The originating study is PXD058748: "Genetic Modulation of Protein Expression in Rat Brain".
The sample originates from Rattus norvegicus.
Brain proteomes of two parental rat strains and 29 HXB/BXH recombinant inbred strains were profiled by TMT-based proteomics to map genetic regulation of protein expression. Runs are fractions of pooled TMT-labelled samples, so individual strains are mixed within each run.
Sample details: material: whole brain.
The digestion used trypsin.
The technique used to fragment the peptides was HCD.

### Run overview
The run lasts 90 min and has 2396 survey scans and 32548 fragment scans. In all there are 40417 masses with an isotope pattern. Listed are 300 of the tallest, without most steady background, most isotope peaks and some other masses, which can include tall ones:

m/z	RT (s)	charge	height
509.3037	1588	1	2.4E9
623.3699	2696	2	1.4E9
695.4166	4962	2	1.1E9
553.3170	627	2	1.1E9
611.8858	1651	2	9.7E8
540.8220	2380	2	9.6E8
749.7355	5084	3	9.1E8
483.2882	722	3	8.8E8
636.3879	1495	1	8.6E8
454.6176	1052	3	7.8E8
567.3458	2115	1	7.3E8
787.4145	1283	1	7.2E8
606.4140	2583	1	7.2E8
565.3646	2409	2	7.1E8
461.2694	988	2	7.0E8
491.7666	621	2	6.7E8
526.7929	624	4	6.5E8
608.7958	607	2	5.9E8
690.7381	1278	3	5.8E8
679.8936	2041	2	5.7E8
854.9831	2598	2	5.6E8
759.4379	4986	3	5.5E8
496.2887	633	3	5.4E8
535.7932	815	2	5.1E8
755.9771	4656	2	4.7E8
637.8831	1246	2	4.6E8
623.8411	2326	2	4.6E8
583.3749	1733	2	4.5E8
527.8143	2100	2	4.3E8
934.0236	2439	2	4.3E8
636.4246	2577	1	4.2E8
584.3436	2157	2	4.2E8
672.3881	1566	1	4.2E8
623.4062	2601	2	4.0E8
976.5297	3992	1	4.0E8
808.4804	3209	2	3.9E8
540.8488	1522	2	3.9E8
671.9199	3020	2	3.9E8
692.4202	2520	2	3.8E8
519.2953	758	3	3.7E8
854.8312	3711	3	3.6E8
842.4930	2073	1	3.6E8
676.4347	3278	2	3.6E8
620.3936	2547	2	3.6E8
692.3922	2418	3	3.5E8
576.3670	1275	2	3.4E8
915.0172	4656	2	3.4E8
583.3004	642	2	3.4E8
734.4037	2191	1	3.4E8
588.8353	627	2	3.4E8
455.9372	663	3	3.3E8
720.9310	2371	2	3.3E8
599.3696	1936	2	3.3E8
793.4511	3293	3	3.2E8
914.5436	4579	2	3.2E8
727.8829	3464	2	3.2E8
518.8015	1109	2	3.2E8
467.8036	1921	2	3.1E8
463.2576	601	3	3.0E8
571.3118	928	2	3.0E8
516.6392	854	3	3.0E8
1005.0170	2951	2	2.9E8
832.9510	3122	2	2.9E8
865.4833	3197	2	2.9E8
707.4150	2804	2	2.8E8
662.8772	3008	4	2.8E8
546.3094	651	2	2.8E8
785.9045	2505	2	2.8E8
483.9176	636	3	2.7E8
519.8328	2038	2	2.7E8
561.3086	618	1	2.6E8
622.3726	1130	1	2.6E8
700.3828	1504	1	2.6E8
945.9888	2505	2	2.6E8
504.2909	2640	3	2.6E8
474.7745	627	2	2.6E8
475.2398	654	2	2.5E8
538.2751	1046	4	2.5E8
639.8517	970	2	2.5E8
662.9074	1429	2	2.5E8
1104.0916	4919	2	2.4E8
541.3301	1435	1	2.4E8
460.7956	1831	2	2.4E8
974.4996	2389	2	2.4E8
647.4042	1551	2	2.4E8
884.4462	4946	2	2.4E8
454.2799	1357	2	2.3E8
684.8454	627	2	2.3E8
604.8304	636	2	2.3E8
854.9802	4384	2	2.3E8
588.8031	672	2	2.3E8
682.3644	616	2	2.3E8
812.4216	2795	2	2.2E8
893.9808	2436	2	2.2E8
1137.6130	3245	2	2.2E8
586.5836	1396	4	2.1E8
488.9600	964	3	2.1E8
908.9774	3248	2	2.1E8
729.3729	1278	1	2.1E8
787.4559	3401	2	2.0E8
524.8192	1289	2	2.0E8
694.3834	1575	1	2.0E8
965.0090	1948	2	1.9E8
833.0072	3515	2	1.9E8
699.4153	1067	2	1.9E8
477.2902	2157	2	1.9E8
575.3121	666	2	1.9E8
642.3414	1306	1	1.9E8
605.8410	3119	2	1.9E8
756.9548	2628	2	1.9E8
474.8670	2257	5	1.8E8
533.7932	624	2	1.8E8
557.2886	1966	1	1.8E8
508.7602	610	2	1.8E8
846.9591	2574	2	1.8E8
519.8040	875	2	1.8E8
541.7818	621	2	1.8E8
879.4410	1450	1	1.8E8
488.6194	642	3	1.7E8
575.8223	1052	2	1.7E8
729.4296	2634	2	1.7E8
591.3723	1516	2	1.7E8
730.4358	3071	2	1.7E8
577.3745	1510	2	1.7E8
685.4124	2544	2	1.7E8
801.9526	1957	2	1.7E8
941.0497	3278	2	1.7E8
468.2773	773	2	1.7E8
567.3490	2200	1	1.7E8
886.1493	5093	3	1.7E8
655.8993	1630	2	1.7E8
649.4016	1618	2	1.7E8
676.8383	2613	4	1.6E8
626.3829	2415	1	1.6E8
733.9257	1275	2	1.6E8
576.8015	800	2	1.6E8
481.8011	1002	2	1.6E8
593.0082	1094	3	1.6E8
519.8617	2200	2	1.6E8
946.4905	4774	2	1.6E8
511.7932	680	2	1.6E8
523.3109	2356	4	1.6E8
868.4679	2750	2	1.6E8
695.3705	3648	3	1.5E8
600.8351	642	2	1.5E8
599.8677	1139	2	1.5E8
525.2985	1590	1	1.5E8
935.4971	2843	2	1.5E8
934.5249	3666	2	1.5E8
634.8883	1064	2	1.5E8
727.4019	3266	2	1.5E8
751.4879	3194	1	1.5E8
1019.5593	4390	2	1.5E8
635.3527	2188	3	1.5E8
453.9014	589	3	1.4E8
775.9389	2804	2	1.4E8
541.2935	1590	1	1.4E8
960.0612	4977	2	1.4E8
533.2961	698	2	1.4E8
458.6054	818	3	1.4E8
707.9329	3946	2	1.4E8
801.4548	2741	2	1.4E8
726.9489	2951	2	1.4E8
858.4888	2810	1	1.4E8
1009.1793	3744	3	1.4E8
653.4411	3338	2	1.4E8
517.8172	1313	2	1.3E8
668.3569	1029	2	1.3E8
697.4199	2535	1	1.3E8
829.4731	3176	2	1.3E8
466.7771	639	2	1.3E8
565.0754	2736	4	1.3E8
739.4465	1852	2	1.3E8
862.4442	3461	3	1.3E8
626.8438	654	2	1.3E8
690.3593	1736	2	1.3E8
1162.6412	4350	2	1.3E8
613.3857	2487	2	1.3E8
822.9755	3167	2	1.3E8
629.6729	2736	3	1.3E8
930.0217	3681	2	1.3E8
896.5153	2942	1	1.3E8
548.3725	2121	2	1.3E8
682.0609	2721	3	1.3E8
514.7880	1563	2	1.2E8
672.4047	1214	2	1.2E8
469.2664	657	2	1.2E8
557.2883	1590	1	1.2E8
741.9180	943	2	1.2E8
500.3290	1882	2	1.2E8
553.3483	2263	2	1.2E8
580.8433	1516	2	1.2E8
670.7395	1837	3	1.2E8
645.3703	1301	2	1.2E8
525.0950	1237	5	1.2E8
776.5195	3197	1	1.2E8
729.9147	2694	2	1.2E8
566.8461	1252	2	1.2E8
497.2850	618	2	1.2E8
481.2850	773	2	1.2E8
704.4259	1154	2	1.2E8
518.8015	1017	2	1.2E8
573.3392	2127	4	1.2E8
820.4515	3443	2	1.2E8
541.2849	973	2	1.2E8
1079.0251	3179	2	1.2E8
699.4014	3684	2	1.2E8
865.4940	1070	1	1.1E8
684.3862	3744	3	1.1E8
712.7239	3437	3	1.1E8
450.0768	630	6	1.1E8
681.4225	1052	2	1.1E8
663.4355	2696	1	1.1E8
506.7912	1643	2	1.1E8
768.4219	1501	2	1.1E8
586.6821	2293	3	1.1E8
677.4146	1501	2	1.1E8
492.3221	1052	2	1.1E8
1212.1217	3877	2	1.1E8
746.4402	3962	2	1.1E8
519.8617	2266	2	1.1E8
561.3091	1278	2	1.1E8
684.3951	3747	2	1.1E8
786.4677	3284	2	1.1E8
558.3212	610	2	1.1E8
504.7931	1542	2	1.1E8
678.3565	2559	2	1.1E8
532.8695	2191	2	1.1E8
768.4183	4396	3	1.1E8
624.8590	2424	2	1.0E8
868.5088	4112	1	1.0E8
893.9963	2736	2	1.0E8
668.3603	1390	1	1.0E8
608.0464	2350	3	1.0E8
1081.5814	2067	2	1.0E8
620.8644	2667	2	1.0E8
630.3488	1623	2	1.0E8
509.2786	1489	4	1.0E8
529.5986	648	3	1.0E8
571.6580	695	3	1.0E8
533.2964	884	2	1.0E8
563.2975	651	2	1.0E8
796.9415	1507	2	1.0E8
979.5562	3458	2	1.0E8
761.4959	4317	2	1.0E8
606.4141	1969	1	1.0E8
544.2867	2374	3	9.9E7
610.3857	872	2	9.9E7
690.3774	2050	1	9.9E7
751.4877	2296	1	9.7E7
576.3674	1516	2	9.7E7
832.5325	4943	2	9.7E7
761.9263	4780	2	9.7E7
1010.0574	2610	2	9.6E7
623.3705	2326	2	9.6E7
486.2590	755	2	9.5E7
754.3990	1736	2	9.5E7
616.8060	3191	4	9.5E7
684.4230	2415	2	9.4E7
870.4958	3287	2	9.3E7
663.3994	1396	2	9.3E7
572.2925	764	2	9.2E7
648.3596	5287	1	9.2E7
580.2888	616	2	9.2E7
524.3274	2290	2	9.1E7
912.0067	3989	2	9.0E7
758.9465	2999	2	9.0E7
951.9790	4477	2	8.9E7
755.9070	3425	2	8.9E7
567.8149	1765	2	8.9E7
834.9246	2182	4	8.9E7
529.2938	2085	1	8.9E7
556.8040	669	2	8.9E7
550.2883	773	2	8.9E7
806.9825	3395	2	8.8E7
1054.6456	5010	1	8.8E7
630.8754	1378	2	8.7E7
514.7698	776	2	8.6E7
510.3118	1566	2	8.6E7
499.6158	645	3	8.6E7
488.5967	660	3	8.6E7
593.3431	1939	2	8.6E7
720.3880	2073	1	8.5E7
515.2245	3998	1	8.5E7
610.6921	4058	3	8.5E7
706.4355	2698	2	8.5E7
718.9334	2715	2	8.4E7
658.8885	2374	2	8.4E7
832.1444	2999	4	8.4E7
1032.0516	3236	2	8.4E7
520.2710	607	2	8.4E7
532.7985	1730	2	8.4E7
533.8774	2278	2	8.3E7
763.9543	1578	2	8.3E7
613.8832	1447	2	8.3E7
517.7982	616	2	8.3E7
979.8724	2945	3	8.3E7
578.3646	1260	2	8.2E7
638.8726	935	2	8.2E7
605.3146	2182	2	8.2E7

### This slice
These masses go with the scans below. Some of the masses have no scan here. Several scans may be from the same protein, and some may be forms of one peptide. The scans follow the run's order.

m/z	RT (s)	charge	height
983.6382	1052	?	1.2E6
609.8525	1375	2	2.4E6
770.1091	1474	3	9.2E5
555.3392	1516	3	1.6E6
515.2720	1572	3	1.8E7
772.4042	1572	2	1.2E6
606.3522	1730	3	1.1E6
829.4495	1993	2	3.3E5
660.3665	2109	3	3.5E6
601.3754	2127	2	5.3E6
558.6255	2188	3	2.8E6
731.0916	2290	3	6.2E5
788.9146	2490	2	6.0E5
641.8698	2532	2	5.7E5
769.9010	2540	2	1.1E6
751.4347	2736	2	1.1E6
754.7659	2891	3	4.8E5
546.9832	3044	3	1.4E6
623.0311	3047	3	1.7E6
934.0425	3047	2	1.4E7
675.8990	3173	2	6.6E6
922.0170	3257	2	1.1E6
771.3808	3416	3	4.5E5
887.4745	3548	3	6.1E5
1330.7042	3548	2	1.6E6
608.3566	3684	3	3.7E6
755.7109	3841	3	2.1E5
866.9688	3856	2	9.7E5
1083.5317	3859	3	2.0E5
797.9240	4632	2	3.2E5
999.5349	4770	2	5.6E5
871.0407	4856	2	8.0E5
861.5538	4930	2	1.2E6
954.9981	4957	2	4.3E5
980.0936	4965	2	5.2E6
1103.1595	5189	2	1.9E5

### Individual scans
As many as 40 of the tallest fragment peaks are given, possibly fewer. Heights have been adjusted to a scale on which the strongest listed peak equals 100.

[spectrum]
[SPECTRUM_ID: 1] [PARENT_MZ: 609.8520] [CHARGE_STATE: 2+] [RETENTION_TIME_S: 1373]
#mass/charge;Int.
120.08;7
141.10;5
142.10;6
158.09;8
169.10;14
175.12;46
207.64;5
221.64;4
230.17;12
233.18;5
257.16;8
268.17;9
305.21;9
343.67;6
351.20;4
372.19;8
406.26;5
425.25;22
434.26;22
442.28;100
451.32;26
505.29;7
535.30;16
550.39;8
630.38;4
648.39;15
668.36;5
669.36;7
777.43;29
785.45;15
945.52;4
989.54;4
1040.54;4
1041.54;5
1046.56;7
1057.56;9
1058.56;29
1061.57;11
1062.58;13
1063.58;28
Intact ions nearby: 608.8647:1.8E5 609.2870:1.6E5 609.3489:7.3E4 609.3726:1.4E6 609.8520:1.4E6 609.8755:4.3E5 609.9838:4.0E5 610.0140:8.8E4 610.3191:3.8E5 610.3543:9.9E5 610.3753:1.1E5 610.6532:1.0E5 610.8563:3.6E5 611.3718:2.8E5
Peak labels: 175.12 = y1; 442.28 = y4; 221.64 = y4^2+; 785.45 = y7; 434.26 = b1; 535.30 = b2; 648.39 = b3; 777.43 = b4; 945.52 = b6; 158.09 = y1-17; 257.16 = y2-17; 425.25 = y4-17; 630.38 = b3-18; 406.26 = a1; 141.10 = internal-PA-28; 169.10 = internal-PA; 268.17 = internal-PAV; 305.21 = tag ion
Sequence: (+304.21)-ETIEPAVR
Chance of being right: 99%

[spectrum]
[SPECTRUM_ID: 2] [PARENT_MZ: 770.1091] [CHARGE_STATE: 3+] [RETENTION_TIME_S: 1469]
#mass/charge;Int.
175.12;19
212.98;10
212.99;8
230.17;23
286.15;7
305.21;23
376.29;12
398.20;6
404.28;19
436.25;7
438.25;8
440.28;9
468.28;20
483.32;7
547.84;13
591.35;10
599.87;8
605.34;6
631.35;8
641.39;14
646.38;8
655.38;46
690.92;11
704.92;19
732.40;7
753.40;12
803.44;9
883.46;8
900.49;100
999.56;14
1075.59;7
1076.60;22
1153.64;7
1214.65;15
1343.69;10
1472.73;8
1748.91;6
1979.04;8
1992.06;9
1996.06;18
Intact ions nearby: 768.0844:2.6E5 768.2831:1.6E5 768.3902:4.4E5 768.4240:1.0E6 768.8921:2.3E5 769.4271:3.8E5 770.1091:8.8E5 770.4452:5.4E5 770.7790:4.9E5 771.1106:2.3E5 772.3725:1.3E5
Peak labels: 175.12 = y1; 631.35 = y5; 732.40 = y6; 803.44 = y7; 900.49 = y8; 999.56 = y9; 1214.65 = y11; 1343.69 = y12; 1472.73 = y13; 404.28 = b1; 483.32 = b3^2+; 547.84 = b4^2+; 591.35 = b5^2+; 655.38 = b6^2+; 704.92 = b7^2+; 286.15 = y2-17; 883.46 = y8-17; 646.38 = b6-18^2+; 376.29 = a1; 398.20 = internal-PATQ; 305.21 = tag ion
Sequence: (+304.21)-VK(+304.21)EESQVPATQTVQR
Chance of being right: 99%

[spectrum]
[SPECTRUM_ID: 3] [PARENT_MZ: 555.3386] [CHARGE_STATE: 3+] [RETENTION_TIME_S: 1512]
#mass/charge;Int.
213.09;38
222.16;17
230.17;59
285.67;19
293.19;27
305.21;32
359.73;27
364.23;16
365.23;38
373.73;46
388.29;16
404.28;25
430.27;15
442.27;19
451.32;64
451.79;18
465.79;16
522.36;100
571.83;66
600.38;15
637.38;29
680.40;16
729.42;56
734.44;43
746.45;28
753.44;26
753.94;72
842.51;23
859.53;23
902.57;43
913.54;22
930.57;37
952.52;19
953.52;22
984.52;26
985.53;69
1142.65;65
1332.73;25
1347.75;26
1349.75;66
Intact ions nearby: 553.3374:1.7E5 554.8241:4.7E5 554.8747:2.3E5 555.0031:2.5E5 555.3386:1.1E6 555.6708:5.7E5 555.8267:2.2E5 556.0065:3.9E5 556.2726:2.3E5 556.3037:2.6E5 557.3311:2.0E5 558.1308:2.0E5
Peak labels: 451.32 = y1; 522.36 = y2; 637.38 = y3; 734.44 = y4; 404.28 = b1; 746.45 = b4; 373.73 = b4^2+; 859.53 = b5; 430.27 = b5^2+; 930.57 = b6; 465.79 = b6^2+; 1142.65 = b8; 571.83 = b8^2+; 600.38 = b3-17; 729.42 = b4-17; 842.51 = b5-17; 913.54 = b6-17; 902.57 = a6; 213.09 = internal-PD; 305.21 = tag ion
Sequence: (+304.21)-VRGELAPDAK(+304.21)
Chance of being right: 99%

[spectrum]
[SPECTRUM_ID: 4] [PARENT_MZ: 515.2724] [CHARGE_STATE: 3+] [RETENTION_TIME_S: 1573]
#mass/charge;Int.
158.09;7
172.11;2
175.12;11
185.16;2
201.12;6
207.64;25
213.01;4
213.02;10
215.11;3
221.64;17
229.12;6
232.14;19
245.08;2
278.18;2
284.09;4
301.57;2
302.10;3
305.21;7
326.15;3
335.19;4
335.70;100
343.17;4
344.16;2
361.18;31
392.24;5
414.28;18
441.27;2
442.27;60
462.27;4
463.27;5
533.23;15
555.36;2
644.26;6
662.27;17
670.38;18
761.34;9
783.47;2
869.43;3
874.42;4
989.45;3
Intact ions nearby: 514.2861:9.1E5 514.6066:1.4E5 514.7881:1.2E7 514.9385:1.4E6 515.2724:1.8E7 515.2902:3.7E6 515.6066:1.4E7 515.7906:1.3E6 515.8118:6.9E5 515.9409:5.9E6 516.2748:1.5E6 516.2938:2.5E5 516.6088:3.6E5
Peak labels: 175.12 = y1; 232.14 = y2; 361.18 = y3; 533.23 = y5; 662.27 = y6; 761.34 = y7; 874.42 = y8; 989.45 = y9; 442.27 = b1; 221.64 = b1^2+; 555.36 = b2; 278.18 = b2^2+; 670.38 = b3; 335.70 = b3^2+; 783.47 = b4; 392.24 = b4^2+; 158.09 = y1-17; 215.11 = y2-17; 343.17 = y3-18; 344.16 = y3-17; 644.26 = y6-18; 414.28 = a1; 201.12 = internal-ID-28; 229.12 = internal-ID; 245.08 = internal-DE; 284.09 = internal-EGD-18; 302.10 = internal-EGD; 441.27 = internal-IDLV; 305.21 = tag ion
Sequence: (+304.21)-HIDLVEGDEGR
Chance of being right: 99%

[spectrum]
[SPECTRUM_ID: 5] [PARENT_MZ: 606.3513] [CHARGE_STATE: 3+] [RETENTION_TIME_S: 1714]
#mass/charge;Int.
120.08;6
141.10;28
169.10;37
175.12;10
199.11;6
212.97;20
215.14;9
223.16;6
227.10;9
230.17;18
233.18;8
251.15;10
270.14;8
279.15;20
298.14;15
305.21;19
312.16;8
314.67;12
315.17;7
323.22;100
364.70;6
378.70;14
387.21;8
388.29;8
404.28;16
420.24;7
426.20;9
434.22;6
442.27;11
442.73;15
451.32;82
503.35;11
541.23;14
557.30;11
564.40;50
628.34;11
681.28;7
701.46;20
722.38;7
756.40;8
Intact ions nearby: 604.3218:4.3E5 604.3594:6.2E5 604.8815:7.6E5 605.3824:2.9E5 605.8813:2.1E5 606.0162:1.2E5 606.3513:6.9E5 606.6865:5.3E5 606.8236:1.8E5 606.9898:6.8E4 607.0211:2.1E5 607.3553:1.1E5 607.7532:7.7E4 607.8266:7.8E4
Peak labels: 451.32 = y1; 564.40 = y2; 442.27 = b1; 557.30 = b2; 279.15 = b2^2+; 628.34 = b3; 314.67 = b3^2+; 756.40 = b4; 378.70 = b4^2+; 442.73 = b5^2+; 434.22 = b5-17^2+; 305.21 = tag ion
Sequence: (+304.21)-HDAQQLQQLK(+304.21)
Chance of being right: 90%

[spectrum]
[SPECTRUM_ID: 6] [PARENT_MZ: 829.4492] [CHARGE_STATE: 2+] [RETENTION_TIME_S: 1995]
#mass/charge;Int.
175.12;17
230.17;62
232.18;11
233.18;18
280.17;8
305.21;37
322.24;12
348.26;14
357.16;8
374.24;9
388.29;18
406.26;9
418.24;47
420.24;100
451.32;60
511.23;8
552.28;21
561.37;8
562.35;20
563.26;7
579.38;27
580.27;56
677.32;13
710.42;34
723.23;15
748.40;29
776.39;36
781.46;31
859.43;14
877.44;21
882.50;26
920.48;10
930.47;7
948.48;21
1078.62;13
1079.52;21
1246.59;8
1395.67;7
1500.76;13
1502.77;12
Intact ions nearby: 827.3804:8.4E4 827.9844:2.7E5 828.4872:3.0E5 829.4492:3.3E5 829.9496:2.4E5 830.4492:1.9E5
Peak labels: 451.32 = y1; 579.38 = y2; 710.42 = y3; 781.46 = y4; 882.50 = y5; 1078.62 = y7; 420.24 = b1; 580.27 = b2; 677.32 = b3; 776.39 = b4; 877.44 = b5; 948.48 = b6; 1079.52 = b7; 561.37 = y2-18; 562.35 = y2-17; 859.43 = b5-18; 930.47 = b6-18; 552.28 = a2; 748.40 = a4; 920.48 = a6; 357.16 = internal-C(+57.02)PV; 305.21 = tag ion
Sequence: (+304.21)-DC(+57.02)PVTAMQK(+304.21)
Chance of being right: 99%

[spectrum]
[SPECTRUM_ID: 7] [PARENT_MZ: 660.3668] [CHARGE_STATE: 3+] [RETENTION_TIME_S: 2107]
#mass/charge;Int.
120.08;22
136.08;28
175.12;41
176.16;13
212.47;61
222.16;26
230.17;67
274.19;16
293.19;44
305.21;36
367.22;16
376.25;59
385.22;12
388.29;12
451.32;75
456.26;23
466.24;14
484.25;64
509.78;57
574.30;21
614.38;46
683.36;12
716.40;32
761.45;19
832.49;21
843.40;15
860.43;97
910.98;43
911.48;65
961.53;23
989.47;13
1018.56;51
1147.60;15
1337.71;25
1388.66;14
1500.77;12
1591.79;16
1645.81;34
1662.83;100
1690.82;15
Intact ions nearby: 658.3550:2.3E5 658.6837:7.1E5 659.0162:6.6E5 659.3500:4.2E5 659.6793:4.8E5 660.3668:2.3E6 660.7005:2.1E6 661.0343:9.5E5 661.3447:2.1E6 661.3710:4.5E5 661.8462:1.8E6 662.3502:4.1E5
Peak labels: 451.32 = y1; 614.38 = y2; 761.45 = y3; 961.53 = y5; 376.25 = b1; 367.22 = b4^2+; 832.49 = b5; 1018.56 = b7; 509.78 = b7^2+; 1147.60 = b8; 574.30 = b8^2+; 683.36 = b10^2+; 716.40 = b4-17; 120.08 = imm F; 136.08 = imm Y; 305.21 = tag ion
Sequence: (+304.21)-ASNRVADEAFYK(+304.21)
Chance of being right: 99%

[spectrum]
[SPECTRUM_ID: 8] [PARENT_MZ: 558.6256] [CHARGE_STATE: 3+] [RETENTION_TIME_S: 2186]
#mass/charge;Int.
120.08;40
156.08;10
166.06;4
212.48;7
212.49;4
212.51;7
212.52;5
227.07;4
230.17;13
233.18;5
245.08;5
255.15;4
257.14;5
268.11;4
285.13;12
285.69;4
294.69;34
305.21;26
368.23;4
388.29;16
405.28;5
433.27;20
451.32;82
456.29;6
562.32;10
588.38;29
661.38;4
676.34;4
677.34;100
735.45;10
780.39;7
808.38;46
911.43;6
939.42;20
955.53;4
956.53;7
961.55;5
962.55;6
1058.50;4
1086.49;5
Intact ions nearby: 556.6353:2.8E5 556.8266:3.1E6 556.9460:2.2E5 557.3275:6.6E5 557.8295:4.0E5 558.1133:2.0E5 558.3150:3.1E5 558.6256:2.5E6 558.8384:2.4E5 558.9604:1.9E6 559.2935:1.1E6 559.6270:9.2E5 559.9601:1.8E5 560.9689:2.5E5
Peak labels: 451.32 = y1; 588.38 = y2; 294.69 = y2^2+; 735.45 = y3; 368.23 = y3^2+; 433.27 = b1; 562.32 = b2; 677.34 = b3; 808.38 = b4; 939.42 = b5; 1086.49 = b6; 405.28 = a1; 780.39 = a4; 911.43 = a5; 1058.50 = a6; 227.07 = internal-ED-18; 245.08 = internal-ED; 257.14 = internal-FH-28; 285.13 = internal-FH; 120.08 = imm F; 305.21 = tag ion
Sequence: (+304.21)-QEDMMFHK(+304.21)
Chance of being right: 99%

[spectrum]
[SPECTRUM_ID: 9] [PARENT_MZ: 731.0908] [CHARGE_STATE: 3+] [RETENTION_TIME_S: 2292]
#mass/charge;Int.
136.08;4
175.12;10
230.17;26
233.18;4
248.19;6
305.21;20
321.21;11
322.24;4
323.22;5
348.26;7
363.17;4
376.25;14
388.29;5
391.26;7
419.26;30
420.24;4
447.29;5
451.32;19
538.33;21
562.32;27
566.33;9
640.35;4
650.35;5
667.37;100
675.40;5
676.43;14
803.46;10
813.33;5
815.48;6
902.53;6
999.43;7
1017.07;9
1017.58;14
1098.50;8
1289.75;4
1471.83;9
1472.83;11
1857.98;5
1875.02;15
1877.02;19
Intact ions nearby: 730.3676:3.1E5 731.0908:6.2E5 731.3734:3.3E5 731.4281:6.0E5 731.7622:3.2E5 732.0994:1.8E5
Peak labels: 451.32 = y1; 676.43 = y3; 1289.75 = y8; 815.48 = y11^2+; 376.25 = b1; 447.29 = b2; 562.32 = b3; 675.40 = b4; 803.46 = b5; 902.53 = b6; 348.26 = a1; 305.21 = tag ion
Sequence: (+304.21)-AADLQVQVTREPQK(+304.21)
Chance of being right: 99%

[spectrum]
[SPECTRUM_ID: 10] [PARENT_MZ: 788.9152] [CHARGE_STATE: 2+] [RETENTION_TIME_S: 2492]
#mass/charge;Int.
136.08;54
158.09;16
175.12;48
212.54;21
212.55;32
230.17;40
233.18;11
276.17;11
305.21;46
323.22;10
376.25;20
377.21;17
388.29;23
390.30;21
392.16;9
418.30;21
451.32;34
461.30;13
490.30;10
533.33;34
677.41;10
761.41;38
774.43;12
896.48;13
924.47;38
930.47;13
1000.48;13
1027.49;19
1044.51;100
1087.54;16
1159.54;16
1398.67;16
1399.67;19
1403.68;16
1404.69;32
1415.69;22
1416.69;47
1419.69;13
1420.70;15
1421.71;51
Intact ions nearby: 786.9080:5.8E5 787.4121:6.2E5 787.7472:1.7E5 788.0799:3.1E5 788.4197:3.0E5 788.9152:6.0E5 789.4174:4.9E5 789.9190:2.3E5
Peak labels: 175.12 = y1; 276.17 = y2; 377.21 = y3; 490.30 = y4; 930.47 = y8; 1044.51 = y9; 1159.54 = y10; 418.30 = b1; 533.33 = b2; 761.41 = b5; 924.47 = b6; 1087.54 = b7; 158.09 = y1-17; 1027.49 = y9-17; 390.30 = a1; 896.48 = a6; 392.16 = internal-NGGY; 136.08 = imm Y; 305.21 = tag ion
Sequence: (+304.21)-LDNGGYYITTR
Chance of being right: 99%

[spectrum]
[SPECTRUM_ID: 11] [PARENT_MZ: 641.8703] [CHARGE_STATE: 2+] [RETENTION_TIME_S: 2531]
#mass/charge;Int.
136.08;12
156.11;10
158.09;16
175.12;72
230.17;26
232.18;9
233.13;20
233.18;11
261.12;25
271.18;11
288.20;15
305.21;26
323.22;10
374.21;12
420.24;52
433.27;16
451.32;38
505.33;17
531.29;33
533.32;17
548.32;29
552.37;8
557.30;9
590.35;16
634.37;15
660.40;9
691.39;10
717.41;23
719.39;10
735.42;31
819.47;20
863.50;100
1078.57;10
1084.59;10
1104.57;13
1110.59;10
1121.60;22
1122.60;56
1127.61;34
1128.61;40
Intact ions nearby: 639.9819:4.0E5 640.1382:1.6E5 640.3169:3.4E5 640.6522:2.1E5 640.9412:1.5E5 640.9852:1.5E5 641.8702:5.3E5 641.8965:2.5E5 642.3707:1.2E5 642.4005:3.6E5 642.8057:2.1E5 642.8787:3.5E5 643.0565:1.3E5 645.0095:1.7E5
Peak labels: 175.12 = y1; 288.20 = y2; 548.32 = y4; 863.50 = y7; 420.24 = b1; 533.32 = b2; 634.37 = b3; 735.42 = b4; 158.09 = y1-17; 271.18 = y2-17; 531.29 = y4-17; 717.41 = b4-18; 505.33 = a2; 233.13 = internal-PY-28; 261.12 = internal-PY; 374.21 = internal-PYI; 136.08 = imm Y; 305.21 = tag ion
Sequence: (+304.21)-DLTTPYIR
Chance of being right: 99%

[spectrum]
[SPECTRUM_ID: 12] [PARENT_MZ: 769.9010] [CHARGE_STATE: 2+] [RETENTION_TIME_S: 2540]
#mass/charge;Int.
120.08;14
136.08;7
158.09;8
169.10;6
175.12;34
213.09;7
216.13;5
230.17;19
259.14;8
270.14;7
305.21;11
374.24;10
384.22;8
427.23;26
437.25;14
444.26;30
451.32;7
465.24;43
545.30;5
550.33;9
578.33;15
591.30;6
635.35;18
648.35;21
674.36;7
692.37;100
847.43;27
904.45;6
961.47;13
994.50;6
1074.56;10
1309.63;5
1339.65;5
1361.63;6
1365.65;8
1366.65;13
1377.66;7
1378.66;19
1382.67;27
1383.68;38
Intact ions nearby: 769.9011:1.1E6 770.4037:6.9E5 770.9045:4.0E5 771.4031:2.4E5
Peak labels: 175.12 = y1; 444.26 = y4; 545.30 = y5; 692.37 = y6; 904.45 = y8; 961.47 = y9; 1074.56 = y10; 465.24 = b1; 578.33 = b2; 635.35 = b3; 847.43 = b5; 994.50 = b6; 158.09 = y1-17; 259.14 = y2-17; 427.23 = y4-17; 674.36 = y6-18; 437.25 = a1; 550.33 = a2; 169.10 = internal-PA; 213.09 = internal-PD; 270.14 = internal-TPA; 120.08 = imm F; 305.21 = tag ion
Sequence: (+304.21)-C(+57.02)LGPDFTPATR
Chance of being right: 99%

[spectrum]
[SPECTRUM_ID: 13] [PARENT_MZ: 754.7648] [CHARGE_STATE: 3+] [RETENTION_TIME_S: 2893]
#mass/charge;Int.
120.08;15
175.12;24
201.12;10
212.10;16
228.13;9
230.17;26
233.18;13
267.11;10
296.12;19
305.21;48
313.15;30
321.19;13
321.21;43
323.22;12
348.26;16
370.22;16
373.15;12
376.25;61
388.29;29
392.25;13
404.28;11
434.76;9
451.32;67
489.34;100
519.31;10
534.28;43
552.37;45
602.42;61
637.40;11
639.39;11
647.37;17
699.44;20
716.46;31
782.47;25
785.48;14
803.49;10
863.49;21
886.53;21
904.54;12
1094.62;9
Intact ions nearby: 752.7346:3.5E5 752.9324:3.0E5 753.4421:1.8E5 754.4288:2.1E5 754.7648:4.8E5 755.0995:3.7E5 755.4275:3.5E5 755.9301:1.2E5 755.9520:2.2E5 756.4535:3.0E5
Peak labels: 451.32 = y1; 552.37 = y2; 699.44 = y3; 376.25 = b1; 489.34 = b2; 602.42 = b3; 716.46 = b4; 803.49 = b5; 904.54 = b6; 782.47 = y4-18; 1094.62 = y7-64; 785.48 = b5-18; 886.53 = b6-18; 348.26 = a1; 201.12 = internal-TV; 212.10 = internal-PN; 228.13 = internal-IN; 313.15 = internal-TPN; 120.08 = imm F; 305.21 = tag ion
Sequence: (+304.21)-AIINSTVTPNM(+15.99)TFTK(+304.21)
Chance of being right: 90%

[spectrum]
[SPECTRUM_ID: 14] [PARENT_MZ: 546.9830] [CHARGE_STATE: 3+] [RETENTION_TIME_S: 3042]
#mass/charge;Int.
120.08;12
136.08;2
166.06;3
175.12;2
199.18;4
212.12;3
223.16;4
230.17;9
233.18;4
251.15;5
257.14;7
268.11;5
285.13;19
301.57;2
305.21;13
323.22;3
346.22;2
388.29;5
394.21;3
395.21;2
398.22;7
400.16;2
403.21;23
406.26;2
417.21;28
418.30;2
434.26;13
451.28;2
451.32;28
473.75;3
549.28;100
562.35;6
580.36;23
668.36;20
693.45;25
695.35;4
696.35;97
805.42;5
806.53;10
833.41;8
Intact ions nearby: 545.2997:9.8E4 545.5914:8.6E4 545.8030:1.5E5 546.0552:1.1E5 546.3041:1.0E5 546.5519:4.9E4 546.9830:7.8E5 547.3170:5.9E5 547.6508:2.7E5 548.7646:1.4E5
Peak labels: 451.32 = y1; 580.36 = y2; 693.45 = y3; 806.53 = y4; 434.26 = b1; 549.28 = b2; 696.35 = b3; 833.41 = b4; 417.21 = b4^2+; 473.75 = b5^2+; 562.35 = y2-18; 406.26 = a1; 668.36 = a3; 805.42 = a4; 223.16 = internal-HL-28; 251.15 = internal-HL; 257.14 = internal-FH-28; 285.13 = internal-FH; 398.22 = internal-FHL; 400.16 = internal-DFH; 120.08 = imm F; 305.21 = tag ion
Sequence: (+304.21)-EDFHLLEK(+304.21)
Chance of being right: 99%

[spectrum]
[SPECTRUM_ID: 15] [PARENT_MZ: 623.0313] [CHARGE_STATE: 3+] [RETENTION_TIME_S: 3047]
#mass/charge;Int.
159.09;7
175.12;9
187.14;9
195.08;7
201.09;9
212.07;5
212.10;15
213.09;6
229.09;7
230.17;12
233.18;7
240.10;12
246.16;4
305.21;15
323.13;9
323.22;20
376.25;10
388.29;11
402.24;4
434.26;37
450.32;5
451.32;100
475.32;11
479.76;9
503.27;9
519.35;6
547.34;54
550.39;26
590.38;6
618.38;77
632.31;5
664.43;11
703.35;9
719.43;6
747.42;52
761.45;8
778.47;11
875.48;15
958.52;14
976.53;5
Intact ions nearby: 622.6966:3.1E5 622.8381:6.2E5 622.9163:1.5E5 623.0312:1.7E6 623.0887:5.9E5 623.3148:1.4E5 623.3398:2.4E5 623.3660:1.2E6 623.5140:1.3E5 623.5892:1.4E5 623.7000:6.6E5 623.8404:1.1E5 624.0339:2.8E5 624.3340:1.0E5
Peak labels: 451.32 = y1; 550.39 = y2; 664.43 = y3; 778.47 = y4; 434.26 = b1; 547.34 = b2; 618.38 = b3; 747.42 = b4; 875.48 = b5; 976.53 = b6; 761.45 = y4-17; 958.52 = b6-18; 519.35 = a2; 590.38 = a3; 719.43 = a4; 201.09 = internal-AE; 229.09 = internal-NN; 305.21 = tag ion
Sequence: (+304.21)-ELAEQTLNNVK(+304.21)
Chance of being right: 99%

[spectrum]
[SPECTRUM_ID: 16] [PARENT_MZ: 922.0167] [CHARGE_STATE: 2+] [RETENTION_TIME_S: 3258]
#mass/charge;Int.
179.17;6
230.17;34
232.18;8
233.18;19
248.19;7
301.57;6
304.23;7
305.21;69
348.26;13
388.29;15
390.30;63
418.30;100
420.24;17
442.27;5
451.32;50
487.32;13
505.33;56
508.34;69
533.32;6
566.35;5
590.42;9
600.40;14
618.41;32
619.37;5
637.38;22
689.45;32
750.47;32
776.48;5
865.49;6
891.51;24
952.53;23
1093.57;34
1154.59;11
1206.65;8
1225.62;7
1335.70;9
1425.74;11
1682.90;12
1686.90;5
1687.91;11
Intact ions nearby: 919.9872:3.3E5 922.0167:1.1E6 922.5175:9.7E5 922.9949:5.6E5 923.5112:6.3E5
Peak labels: 451.32 = y1; 508.34 = y2; 637.38 = y3; 750.47 = y4; 865.49 = y5; 952.53 = y6; 1154.59 = y8; 1225.62 = y9; 1425.74 = y11; 418.30 = b1; 505.33 = b2; 618.41 = b3; 689.45 = b4; 776.48 = b5; 891.51 = b6; 1093.57 = b8; 1206.65 = b9; 1335.70 = b10; 619.37 = y3-18; 487.32 = b2-18; 600.40 = b3-18; 390.30 = a1; 590.42 = a3; 305.21 = tag ion
Sequence: (+304.21)-ISLASDSDLEGK(+304.21)
Chance of being right: 99%

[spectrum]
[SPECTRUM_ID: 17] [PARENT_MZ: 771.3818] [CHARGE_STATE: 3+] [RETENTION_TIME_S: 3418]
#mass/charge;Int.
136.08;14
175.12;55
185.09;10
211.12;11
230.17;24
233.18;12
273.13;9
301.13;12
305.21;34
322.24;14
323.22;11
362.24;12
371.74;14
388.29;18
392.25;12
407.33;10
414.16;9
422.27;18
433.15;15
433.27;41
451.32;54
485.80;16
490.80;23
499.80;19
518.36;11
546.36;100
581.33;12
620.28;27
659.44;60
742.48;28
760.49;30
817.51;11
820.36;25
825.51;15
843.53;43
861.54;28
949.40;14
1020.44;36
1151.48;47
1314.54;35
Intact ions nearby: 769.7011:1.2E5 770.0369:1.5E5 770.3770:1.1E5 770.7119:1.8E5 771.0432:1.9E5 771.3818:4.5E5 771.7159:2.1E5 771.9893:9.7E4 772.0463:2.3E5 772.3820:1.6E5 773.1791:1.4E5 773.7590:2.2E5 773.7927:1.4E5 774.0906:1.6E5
Peak labels: 175.12 = y1; 620.28 = y5; 820.36 = y7; 949.40 = y8; 1020.44 = y9; 1151.48 = y10; 1314.54 = y11; 362.24 = b1; 433.27 = b2; 546.36 = b3; 659.44 = b4; 760.49 = b5; 861.54 = b6; 499.80 = b7^2+; 581.33 = b8^2+; 433.15 = y3-17; 742.48 = b5-18; 843.53 = b6-18; 490.80 = b7-18^2+; 518.36 = a3; 273.13 = internal-HY-28; 301.13 = internal-HY; 136.08 = imm Y; 305.21 = tag ion
Sequence: (+304.21)-GALLTTHYMAEAEAVC(+57.02)DR
Chance of being right: 99%

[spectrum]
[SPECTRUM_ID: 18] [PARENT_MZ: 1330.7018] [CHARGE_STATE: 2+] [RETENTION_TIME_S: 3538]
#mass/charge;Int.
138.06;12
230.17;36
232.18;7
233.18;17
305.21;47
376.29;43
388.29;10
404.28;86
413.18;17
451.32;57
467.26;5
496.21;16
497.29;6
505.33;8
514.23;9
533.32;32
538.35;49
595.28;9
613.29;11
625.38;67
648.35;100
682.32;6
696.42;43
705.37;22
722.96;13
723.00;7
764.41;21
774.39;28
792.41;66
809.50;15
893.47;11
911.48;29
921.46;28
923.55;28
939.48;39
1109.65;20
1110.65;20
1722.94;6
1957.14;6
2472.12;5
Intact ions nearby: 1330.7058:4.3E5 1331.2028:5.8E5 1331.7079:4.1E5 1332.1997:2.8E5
Peak labels: 451.32 = y1; 538.35 = y2; 625.38 = y3; 696.42 = y4; 809.50 = y5; 923.55 = y6; 1109.65 = y8; 404.28 = b1; 533.32 = b2; 648.35 = b3; 705.37 = b4; 792.41 = b5; 939.48 = b6; 774.39 = b5-18; 921.46 = b6-18; 376.29 = a1; 505.33 = a2; 764.41 = a5; 911.48 = a6; 413.18 = internal-PSGGN; 514.23 = internal-PSGGNT; 305.21 = tag ion; 1110.65 = y8 iso1
Sequence: (+304.21)-VEDGSFPSGGNTVSVNLASSK(+304.21)
Chance of being right: 99%

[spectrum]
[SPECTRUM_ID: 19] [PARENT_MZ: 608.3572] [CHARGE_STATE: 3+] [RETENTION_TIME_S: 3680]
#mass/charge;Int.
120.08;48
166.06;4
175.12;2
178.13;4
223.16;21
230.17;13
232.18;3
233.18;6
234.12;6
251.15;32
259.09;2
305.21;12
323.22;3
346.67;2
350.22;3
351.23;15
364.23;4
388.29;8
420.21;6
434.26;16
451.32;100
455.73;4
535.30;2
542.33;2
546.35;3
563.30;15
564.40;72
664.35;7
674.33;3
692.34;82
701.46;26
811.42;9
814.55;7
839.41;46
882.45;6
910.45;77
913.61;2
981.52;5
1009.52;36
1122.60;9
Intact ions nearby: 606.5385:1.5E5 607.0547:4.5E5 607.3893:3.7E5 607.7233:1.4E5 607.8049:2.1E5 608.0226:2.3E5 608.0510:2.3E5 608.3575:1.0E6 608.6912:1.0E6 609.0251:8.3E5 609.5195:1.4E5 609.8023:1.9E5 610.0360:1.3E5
Peak labels: 451.32 = y1; 564.40 = y2; 701.46 = y3; 351.23 = y3^2+; 814.55 = y4; 913.61 = y5; 434.26 = b1; 563.30 = b2; 692.34 = b3; 839.41 = b4; 910.45 = b5; 1009.52 = b6; 1122.60 = b7; 674.33 = b3-18; 535.30 = a2; 664.35 = a3; 811.42 = a4; 882.45 = a5; 981.52 = a6; 223.16 = internal-LH-28; 251.15 = internal-LH; 259.09 = internal-EE; 350.22 = internal-VLH; 364.23 = internal-LHL; 120.08 = imm F; 305.21 = tag ion
Sequence: (+304.21)-EEEFAVLHLK(+304.21)
Chance of being right: 99%

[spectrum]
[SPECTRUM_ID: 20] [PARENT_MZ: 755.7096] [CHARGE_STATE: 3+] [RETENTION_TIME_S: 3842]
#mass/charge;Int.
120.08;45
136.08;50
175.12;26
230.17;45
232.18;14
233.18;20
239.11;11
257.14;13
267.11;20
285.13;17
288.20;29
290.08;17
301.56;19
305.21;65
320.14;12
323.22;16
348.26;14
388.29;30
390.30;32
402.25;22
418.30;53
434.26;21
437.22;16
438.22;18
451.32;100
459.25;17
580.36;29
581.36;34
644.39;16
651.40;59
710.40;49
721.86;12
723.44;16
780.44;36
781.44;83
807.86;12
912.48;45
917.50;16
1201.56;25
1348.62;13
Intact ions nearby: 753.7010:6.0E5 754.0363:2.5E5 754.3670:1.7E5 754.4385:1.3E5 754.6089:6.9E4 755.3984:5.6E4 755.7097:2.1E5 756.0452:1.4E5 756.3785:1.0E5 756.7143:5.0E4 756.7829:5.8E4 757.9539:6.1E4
Peak labels: 451.32 = y1; 580.36 = y2; 651.40 = y3; 780.44 = y4; 917.50 = y5; 459.25 = y5^2+; 418.30 = b1; 581.36 = b2; 710.40 = b3; 781.44 = b4; 912.48 = b5; 1201.56 = b7; 1348.62 = b8; 807.86 = b10^2+; 390.30 = a1; 239.11 = internal-HE-28; 257.14 = internal-FH-28; 267.11 = internal-HE; 285.13 = internal-FH; 290.08 = internal-C(+57.02)E; 120.08 = imm F; 136.08 = imm Y; 305.21 = tag ion
Sequence: (+304.21)-LYEAMC(+57.02)EFHEAEK(+304.21)
Chance of being right: 99%

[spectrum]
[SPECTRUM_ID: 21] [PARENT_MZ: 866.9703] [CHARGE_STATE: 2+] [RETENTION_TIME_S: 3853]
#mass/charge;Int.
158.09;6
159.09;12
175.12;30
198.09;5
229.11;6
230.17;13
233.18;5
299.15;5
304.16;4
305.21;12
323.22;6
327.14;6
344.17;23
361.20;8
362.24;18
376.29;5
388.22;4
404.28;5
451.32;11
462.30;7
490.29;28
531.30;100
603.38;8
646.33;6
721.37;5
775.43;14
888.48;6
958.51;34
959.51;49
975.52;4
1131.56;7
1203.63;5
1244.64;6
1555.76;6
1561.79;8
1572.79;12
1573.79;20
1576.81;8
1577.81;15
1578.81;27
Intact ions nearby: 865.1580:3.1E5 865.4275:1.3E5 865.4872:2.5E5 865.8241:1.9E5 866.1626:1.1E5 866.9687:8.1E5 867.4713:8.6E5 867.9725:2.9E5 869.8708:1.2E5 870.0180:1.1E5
Peak labels: 175.12 = y1; 361.20 = y2; 531.30 = y4; 646.33 = y5; 958.51 = y9; 362.24 = b1; 490.29 = b2; 603.38 = b3; 775.43 = b5; 158.09 = y1-17; 344.17 = y2-17; 462.30 = a2; 159.09 = imm W; 305.21 = tag ion
Sequence: (+304.21)-GQLGDAGALDAVWR
Chance of being right: 99%

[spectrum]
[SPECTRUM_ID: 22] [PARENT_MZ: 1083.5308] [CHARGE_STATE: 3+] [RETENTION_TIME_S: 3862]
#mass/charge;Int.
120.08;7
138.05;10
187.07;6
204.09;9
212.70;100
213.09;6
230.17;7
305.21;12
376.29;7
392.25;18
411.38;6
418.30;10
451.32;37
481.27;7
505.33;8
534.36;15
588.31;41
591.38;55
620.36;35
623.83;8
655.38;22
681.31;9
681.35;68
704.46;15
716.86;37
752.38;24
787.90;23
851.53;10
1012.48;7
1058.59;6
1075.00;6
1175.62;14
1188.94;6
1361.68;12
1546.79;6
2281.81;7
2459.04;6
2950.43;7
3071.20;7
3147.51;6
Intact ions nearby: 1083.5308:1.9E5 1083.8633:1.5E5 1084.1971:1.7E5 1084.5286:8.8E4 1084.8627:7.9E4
Peak labels: 451.32 = y1; 655.38 = y3; 418.30 = b1; 481.27 = b5^2+; 1175.62 = b7; 588.31 = b7^2+; 623.83 = b8^2+; 1361.68 = b9; 681.35 = b9^2+; 716.86 = b10^2+; 752.38 = b11^2+; 787.90 = b12^2+; 534.36 = y2-64; 591.38 = y3-64; 704.46 = y4-64; 851.53 = y5-64; 187.07 = internal-DA; 120.08 = imm F; 305.21 = tag ion
Sequence: (+304.21)-LREEEVDADAAAAEEEDGEFLGM(+15.99)K(+304.21)
Chance of being right: 90%

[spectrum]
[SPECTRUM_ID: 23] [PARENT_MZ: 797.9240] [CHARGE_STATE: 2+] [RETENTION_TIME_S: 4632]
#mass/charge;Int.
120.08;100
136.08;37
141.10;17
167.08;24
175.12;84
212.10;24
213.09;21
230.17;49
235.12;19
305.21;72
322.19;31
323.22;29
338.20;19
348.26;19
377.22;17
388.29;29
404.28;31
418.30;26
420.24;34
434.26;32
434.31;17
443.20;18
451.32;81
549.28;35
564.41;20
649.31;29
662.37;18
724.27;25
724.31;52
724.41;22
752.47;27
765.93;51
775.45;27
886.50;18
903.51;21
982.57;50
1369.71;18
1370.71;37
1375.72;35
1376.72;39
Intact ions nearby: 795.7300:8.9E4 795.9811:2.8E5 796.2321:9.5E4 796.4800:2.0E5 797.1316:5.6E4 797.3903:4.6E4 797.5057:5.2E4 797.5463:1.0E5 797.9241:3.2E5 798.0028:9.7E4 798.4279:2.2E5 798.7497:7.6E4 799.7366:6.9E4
Peak labels: 175.12 = y1; 434.26 = b1; 549.28 = b2; 662.37 = b3; 775.45 = b4; 903.51 = b5; 982.57 = y8-64; 765.93 = p-64^2+; 305.21 = tag ion
Sequence: (+304.21)-EDLLQQM(+15.99)LER
Chance of being right: 99%

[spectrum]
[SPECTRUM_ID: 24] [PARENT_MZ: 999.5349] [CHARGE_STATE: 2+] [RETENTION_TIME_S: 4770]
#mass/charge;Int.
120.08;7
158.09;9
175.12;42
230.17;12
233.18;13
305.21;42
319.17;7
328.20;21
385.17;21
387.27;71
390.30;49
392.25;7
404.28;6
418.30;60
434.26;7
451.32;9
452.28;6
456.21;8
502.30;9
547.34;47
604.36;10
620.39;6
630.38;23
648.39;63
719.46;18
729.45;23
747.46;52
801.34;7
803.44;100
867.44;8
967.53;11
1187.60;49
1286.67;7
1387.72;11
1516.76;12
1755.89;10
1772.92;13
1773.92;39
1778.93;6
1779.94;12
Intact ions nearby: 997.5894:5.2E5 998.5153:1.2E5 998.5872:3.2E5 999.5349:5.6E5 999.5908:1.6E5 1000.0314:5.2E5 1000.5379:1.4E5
Peak labels: 175.12 = y1; 387.27 = y3; 502.30 = y4; 867.44 = y7; 418.30 = b1; 547.34 = b2; 648.39 = b3; 747.46 = b4; 158.09 = y1-17; 803.44 = y7-64; 1187.60 = y11-64; 1286.67 = y12-64; 1387.72 = y13-64; 1516.76 = y14-64; 630.38 = b3-18; 729.45 = b4-18; 390.30 = a1; 620.39 = a3; 719.46 = a4; 967.53 = p-64^2+; 385.17 = internal-PTAD; 456.21 = internal-PTADA; 120.08 = imm F; 305.21 = tag ion
Sequence: (+304.21)-IETVPTADAFM(+15.99)DLVR
Chance of being right: 99%

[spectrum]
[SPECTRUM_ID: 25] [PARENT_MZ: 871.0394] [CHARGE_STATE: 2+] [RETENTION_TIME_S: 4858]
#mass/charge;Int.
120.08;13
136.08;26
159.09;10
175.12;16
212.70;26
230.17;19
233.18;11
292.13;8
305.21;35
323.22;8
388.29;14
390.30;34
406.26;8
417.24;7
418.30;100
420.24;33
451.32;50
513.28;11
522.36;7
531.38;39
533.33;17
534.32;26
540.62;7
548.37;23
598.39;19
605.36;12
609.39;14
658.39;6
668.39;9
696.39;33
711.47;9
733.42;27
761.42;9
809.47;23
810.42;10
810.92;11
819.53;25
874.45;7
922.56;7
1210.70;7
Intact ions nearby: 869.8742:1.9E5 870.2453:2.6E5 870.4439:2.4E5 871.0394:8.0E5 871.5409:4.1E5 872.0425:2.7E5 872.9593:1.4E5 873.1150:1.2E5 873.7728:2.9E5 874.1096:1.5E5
Peak labels: 451.32 = y1; 522.36 = y2; 609.39 = y3; 819.53 = y5; 420.24 = b1; 533.33 = b2; 696.39 = b3; 809.47 = b4; 922.56 = b5; 668.39 = a3; 136.08 = imm Y; 305.21 = tag ion
Sequence: (+304.21)-DLYLIPLSAK(+304.21)
Chance of being right: 99%

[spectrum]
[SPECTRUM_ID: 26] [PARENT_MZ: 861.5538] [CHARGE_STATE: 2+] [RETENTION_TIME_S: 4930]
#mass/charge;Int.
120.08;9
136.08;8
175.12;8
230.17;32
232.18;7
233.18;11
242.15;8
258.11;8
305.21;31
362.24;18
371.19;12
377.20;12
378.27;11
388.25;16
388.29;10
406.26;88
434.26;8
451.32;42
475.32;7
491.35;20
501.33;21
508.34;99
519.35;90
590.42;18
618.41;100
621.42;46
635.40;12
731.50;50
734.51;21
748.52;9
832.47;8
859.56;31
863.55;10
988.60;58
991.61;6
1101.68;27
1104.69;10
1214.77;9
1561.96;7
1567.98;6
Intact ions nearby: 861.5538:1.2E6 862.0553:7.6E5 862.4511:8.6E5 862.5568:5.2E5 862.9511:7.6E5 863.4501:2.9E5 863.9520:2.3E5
Peak labels: 451.32 = y1; 508.34 = y2; 621.42 = y3; 734.51 = y4; 863.55 = y5; 991.61 = y6; 1104.69 = y7; 406.26 = b1; 519.35 = b2; 618.41 = b3; 731.50 = b4; 859.56 = b5; 988.60 = b6; 1101.68 = b7; 1214.77 = b8; 501.33 = b2-18; 378.27 = a1; 491.35 = a2; 590.42 = a3; 242.15 = internal-LQ; 258.11 = internal-QE; 371.19 = internal-LQE; 305.21 = tag ion
Sequence: (+304.21)-TIVLQEIIGK(+304.21)
Chance of being right: 99%

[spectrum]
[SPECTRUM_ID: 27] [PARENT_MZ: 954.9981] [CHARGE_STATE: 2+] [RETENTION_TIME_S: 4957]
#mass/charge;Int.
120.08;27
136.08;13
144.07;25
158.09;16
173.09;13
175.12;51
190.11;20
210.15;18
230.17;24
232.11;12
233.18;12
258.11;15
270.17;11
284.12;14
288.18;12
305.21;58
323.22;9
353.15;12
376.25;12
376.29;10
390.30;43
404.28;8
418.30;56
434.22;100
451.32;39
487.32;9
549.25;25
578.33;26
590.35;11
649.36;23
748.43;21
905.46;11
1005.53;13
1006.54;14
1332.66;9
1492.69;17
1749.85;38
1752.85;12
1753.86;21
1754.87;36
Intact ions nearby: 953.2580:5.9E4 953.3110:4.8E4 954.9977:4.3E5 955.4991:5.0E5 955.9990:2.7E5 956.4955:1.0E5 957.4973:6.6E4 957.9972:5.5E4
Peak labels: 175.12 = y1; 434.22 = y3; 549.25 = y4; 418.30 = b1; 578.33 = b2; 649.36 = b3; 748.43 = b4; 1005.53 = b6; 158.09 = y1-17; 390.30 = a1; 258.11 = internal-QE; 305.21 = tag ion; 1006.54 = b6 iso1
Sequence: (+304.21)-IC(+57.02)AVQEIIEDC(+57.02)VR
Chance of being right: 99%

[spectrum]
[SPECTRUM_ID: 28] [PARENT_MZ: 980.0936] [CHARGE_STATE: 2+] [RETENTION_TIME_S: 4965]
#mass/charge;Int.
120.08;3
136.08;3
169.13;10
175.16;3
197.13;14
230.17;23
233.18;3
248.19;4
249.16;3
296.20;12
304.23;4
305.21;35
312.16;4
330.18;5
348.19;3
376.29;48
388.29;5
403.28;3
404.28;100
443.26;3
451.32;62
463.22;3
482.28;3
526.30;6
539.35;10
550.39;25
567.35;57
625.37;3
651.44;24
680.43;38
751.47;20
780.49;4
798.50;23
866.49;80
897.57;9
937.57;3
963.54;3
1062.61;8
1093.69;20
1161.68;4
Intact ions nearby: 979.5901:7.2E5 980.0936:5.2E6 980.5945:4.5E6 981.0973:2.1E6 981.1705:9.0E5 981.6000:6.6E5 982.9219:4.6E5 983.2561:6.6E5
Peak labels: 451.32 = y1; 550.39 = y2; 651.44 = y3; 798.50 = y4; 897.57 = y5; 1093.69 = y7; 404.28 = b1; 567.35 = b2; 680.43 = b3; 751.47 = b4; 866.49 = b5; 963.54 = b6; 1062.61 = b7; 1161.68 = b8; 780.49 = y4-18; 376.29 = a1; 539.35 = a2; 169.13 = internal-PV-28; 197.13 = internal-PV; 296.20 = internal-PVV; 312.16 = internal-DPV; 348.19 = internal-YLA; 443.26 = internal-PVVF; 463.22 = internal-YLAD; 120.08 = imm F; 136.08 = imm Y; 305.21 = tag ion
Sequence: (+304.21)-VYLADPVVFTVK(+304.21)
Chance of being right: 99%

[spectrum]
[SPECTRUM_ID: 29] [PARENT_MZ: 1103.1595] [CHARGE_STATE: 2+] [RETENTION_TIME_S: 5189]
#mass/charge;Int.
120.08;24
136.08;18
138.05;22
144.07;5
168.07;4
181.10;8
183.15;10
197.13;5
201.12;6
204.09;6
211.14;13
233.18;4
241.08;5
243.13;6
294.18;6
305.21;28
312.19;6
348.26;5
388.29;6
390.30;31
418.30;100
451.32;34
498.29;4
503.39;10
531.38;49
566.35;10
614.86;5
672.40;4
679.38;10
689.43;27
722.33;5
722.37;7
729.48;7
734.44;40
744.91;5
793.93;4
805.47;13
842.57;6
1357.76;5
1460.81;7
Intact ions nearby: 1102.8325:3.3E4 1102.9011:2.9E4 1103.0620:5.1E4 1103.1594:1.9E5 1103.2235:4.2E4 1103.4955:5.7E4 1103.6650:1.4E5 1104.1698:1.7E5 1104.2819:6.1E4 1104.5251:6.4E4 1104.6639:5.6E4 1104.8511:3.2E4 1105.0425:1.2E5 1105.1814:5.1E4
Peak labels: 451.32 = y1; 566.35 = y2; 734.44 = y4; 805.47 = y5; 418.30 = b1; 531.38 = b2; 729.48 = b4; 842.57 = b5; 390.30 = a1; 503.39 = a2; 183.15 = internal-IP-28; 201.12 = internal-SI; 211.14 = internal-IP; 294.18 = internal-IPT-18; 312.19 = internal-IPT; 498.29 = internal-PTLVS; 305.21 = tag ion
Sequence: (+304.21)-LIPTLVSIMQAPADK(+304.21)
Chance of being right: 99%

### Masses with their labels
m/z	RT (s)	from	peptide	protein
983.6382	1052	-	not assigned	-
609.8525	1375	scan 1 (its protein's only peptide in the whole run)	(+304.21)-ETIEPAVR	Esyt2 (rests on one peptide)
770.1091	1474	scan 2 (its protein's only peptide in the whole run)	(+304.21)-VK(+304.21)EESQVPATQTVQR	Akap12 (rests on one peptide)
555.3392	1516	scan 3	(+304.21)-VRGELAPDAK(+304.21)	Lgals1
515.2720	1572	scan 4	(+304.21)-HIDLVEGDEGR	Hk1
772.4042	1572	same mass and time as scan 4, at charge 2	(+304.21)-HIDLVEGDEGR	Hk1
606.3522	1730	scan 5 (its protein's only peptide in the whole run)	(+304.21)-HDAQQLQQLK(+304.21)	Rp9 (rests on one peptide)
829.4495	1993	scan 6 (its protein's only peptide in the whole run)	(+304.21)-DC(+57.02)PVTAMQK(+304.21)	Atf2 (rests on one peptide)
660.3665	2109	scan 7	(+304.21)-ASNRVADEAFYK(+304.21)	Clta
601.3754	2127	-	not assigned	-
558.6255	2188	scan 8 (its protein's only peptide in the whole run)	(+304.21)-QEDMMFHK(+304.21)	Adcy5 (rests on one peptide)
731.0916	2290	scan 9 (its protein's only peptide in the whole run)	(+304.21)-AADLQVQVTREPQK(+304.21)	Bcat2 (rests on one peptide)
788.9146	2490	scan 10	(+304.21)-LDNGGYYITTR	Fyn (or a close relative)
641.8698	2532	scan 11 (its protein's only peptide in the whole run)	(+304.21)-DLTTPYIR	Serpina3k (rests on one peptide)
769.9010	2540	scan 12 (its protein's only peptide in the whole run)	(+304.21)-C(+57.02)LGPDFTPATR	Ngb (rests on one peptide)
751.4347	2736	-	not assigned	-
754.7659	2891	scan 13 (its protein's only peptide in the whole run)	(+304.21)-AIINSTVTPNM(+15.99)TFTK(+304.21)	Homer3 (rests on one peptide)
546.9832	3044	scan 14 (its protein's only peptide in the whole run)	(+304.21)-EDFHLLEK(+304.21)	UDP-glucose glycoprotein glucosyltransferase 2 (A0A8I6AAP2) (rests on one peptide)
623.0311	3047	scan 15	(+304.21)-ELAEQTLNNVK(+304.21)	Ddx1
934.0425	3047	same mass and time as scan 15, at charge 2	(+304.21)-ELAEQTLNNVK(+304.21)	Ddx1
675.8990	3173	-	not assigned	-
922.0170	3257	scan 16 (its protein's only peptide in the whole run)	(+304.21)-ISLASDSDLEGK(+304.21)	Clcn2 (rests on one peptide)
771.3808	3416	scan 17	(+304.21)-GALLTTHYMAEAEAVC(+57.02)DR	Abca8a
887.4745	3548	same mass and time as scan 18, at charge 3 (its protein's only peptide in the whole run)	(+304.21)-VEDGSFPSGGNTVSVNLASSK(+304.21)	Enah (rests on one peptide)
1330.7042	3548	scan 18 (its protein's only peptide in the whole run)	(+304.21)-VEDGSFPSGGNTVSVNLASSK(+304.21)	Enah (rests on one peptide)
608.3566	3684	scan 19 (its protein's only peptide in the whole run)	(+304.21)-EEEFAVLHLK(+304.21)	Slc6a15 (rests on one peptide)
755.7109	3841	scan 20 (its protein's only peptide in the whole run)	(+304.21)-LYEAMC(+57.02)EFHEAEK(+304.21)	Ctr9 (rests on one peptide)
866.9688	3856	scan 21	(+304.21)-GQLGDAGALDAVWR	Ptpn23
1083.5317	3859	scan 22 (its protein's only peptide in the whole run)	(+304.21)-LREEEVDADAAAAEEEDGEFLGM(+15.99)K(+304.21)	Yipf3 (rests on one peptide)
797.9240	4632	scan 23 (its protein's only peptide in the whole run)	(+304.21)-EDLLQQM(+15.99)LER	Clcn6 (rests on one peptide)
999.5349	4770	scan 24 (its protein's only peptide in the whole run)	(+304.21)-IETVPTADAFM(+15.99)DLVR	Slc1a6 (rests on one peptide)
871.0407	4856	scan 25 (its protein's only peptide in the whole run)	(+304.21)-DLYLIPLSAK(+304.21)	Dido1 (rests on one peptide)
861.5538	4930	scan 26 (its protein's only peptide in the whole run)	(+304.21)-TIVLQEIIGK(+304.21)	Acvr1b (rests on one peptide)
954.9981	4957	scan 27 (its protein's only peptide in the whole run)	(+304.21)-IC(+57.02)AVQEIIEDC(+57.02)VR	Bag5 (rests on one peptide)
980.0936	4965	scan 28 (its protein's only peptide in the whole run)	(+304.21)-VYLADPVVFTVK(+304.21)	Adgrl3 (rests on one peptide)
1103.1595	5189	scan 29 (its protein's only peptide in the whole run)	(+304.21)-LIPTLVSIMQAPADK(+304.21)	Ipo9 (rests on one peptide)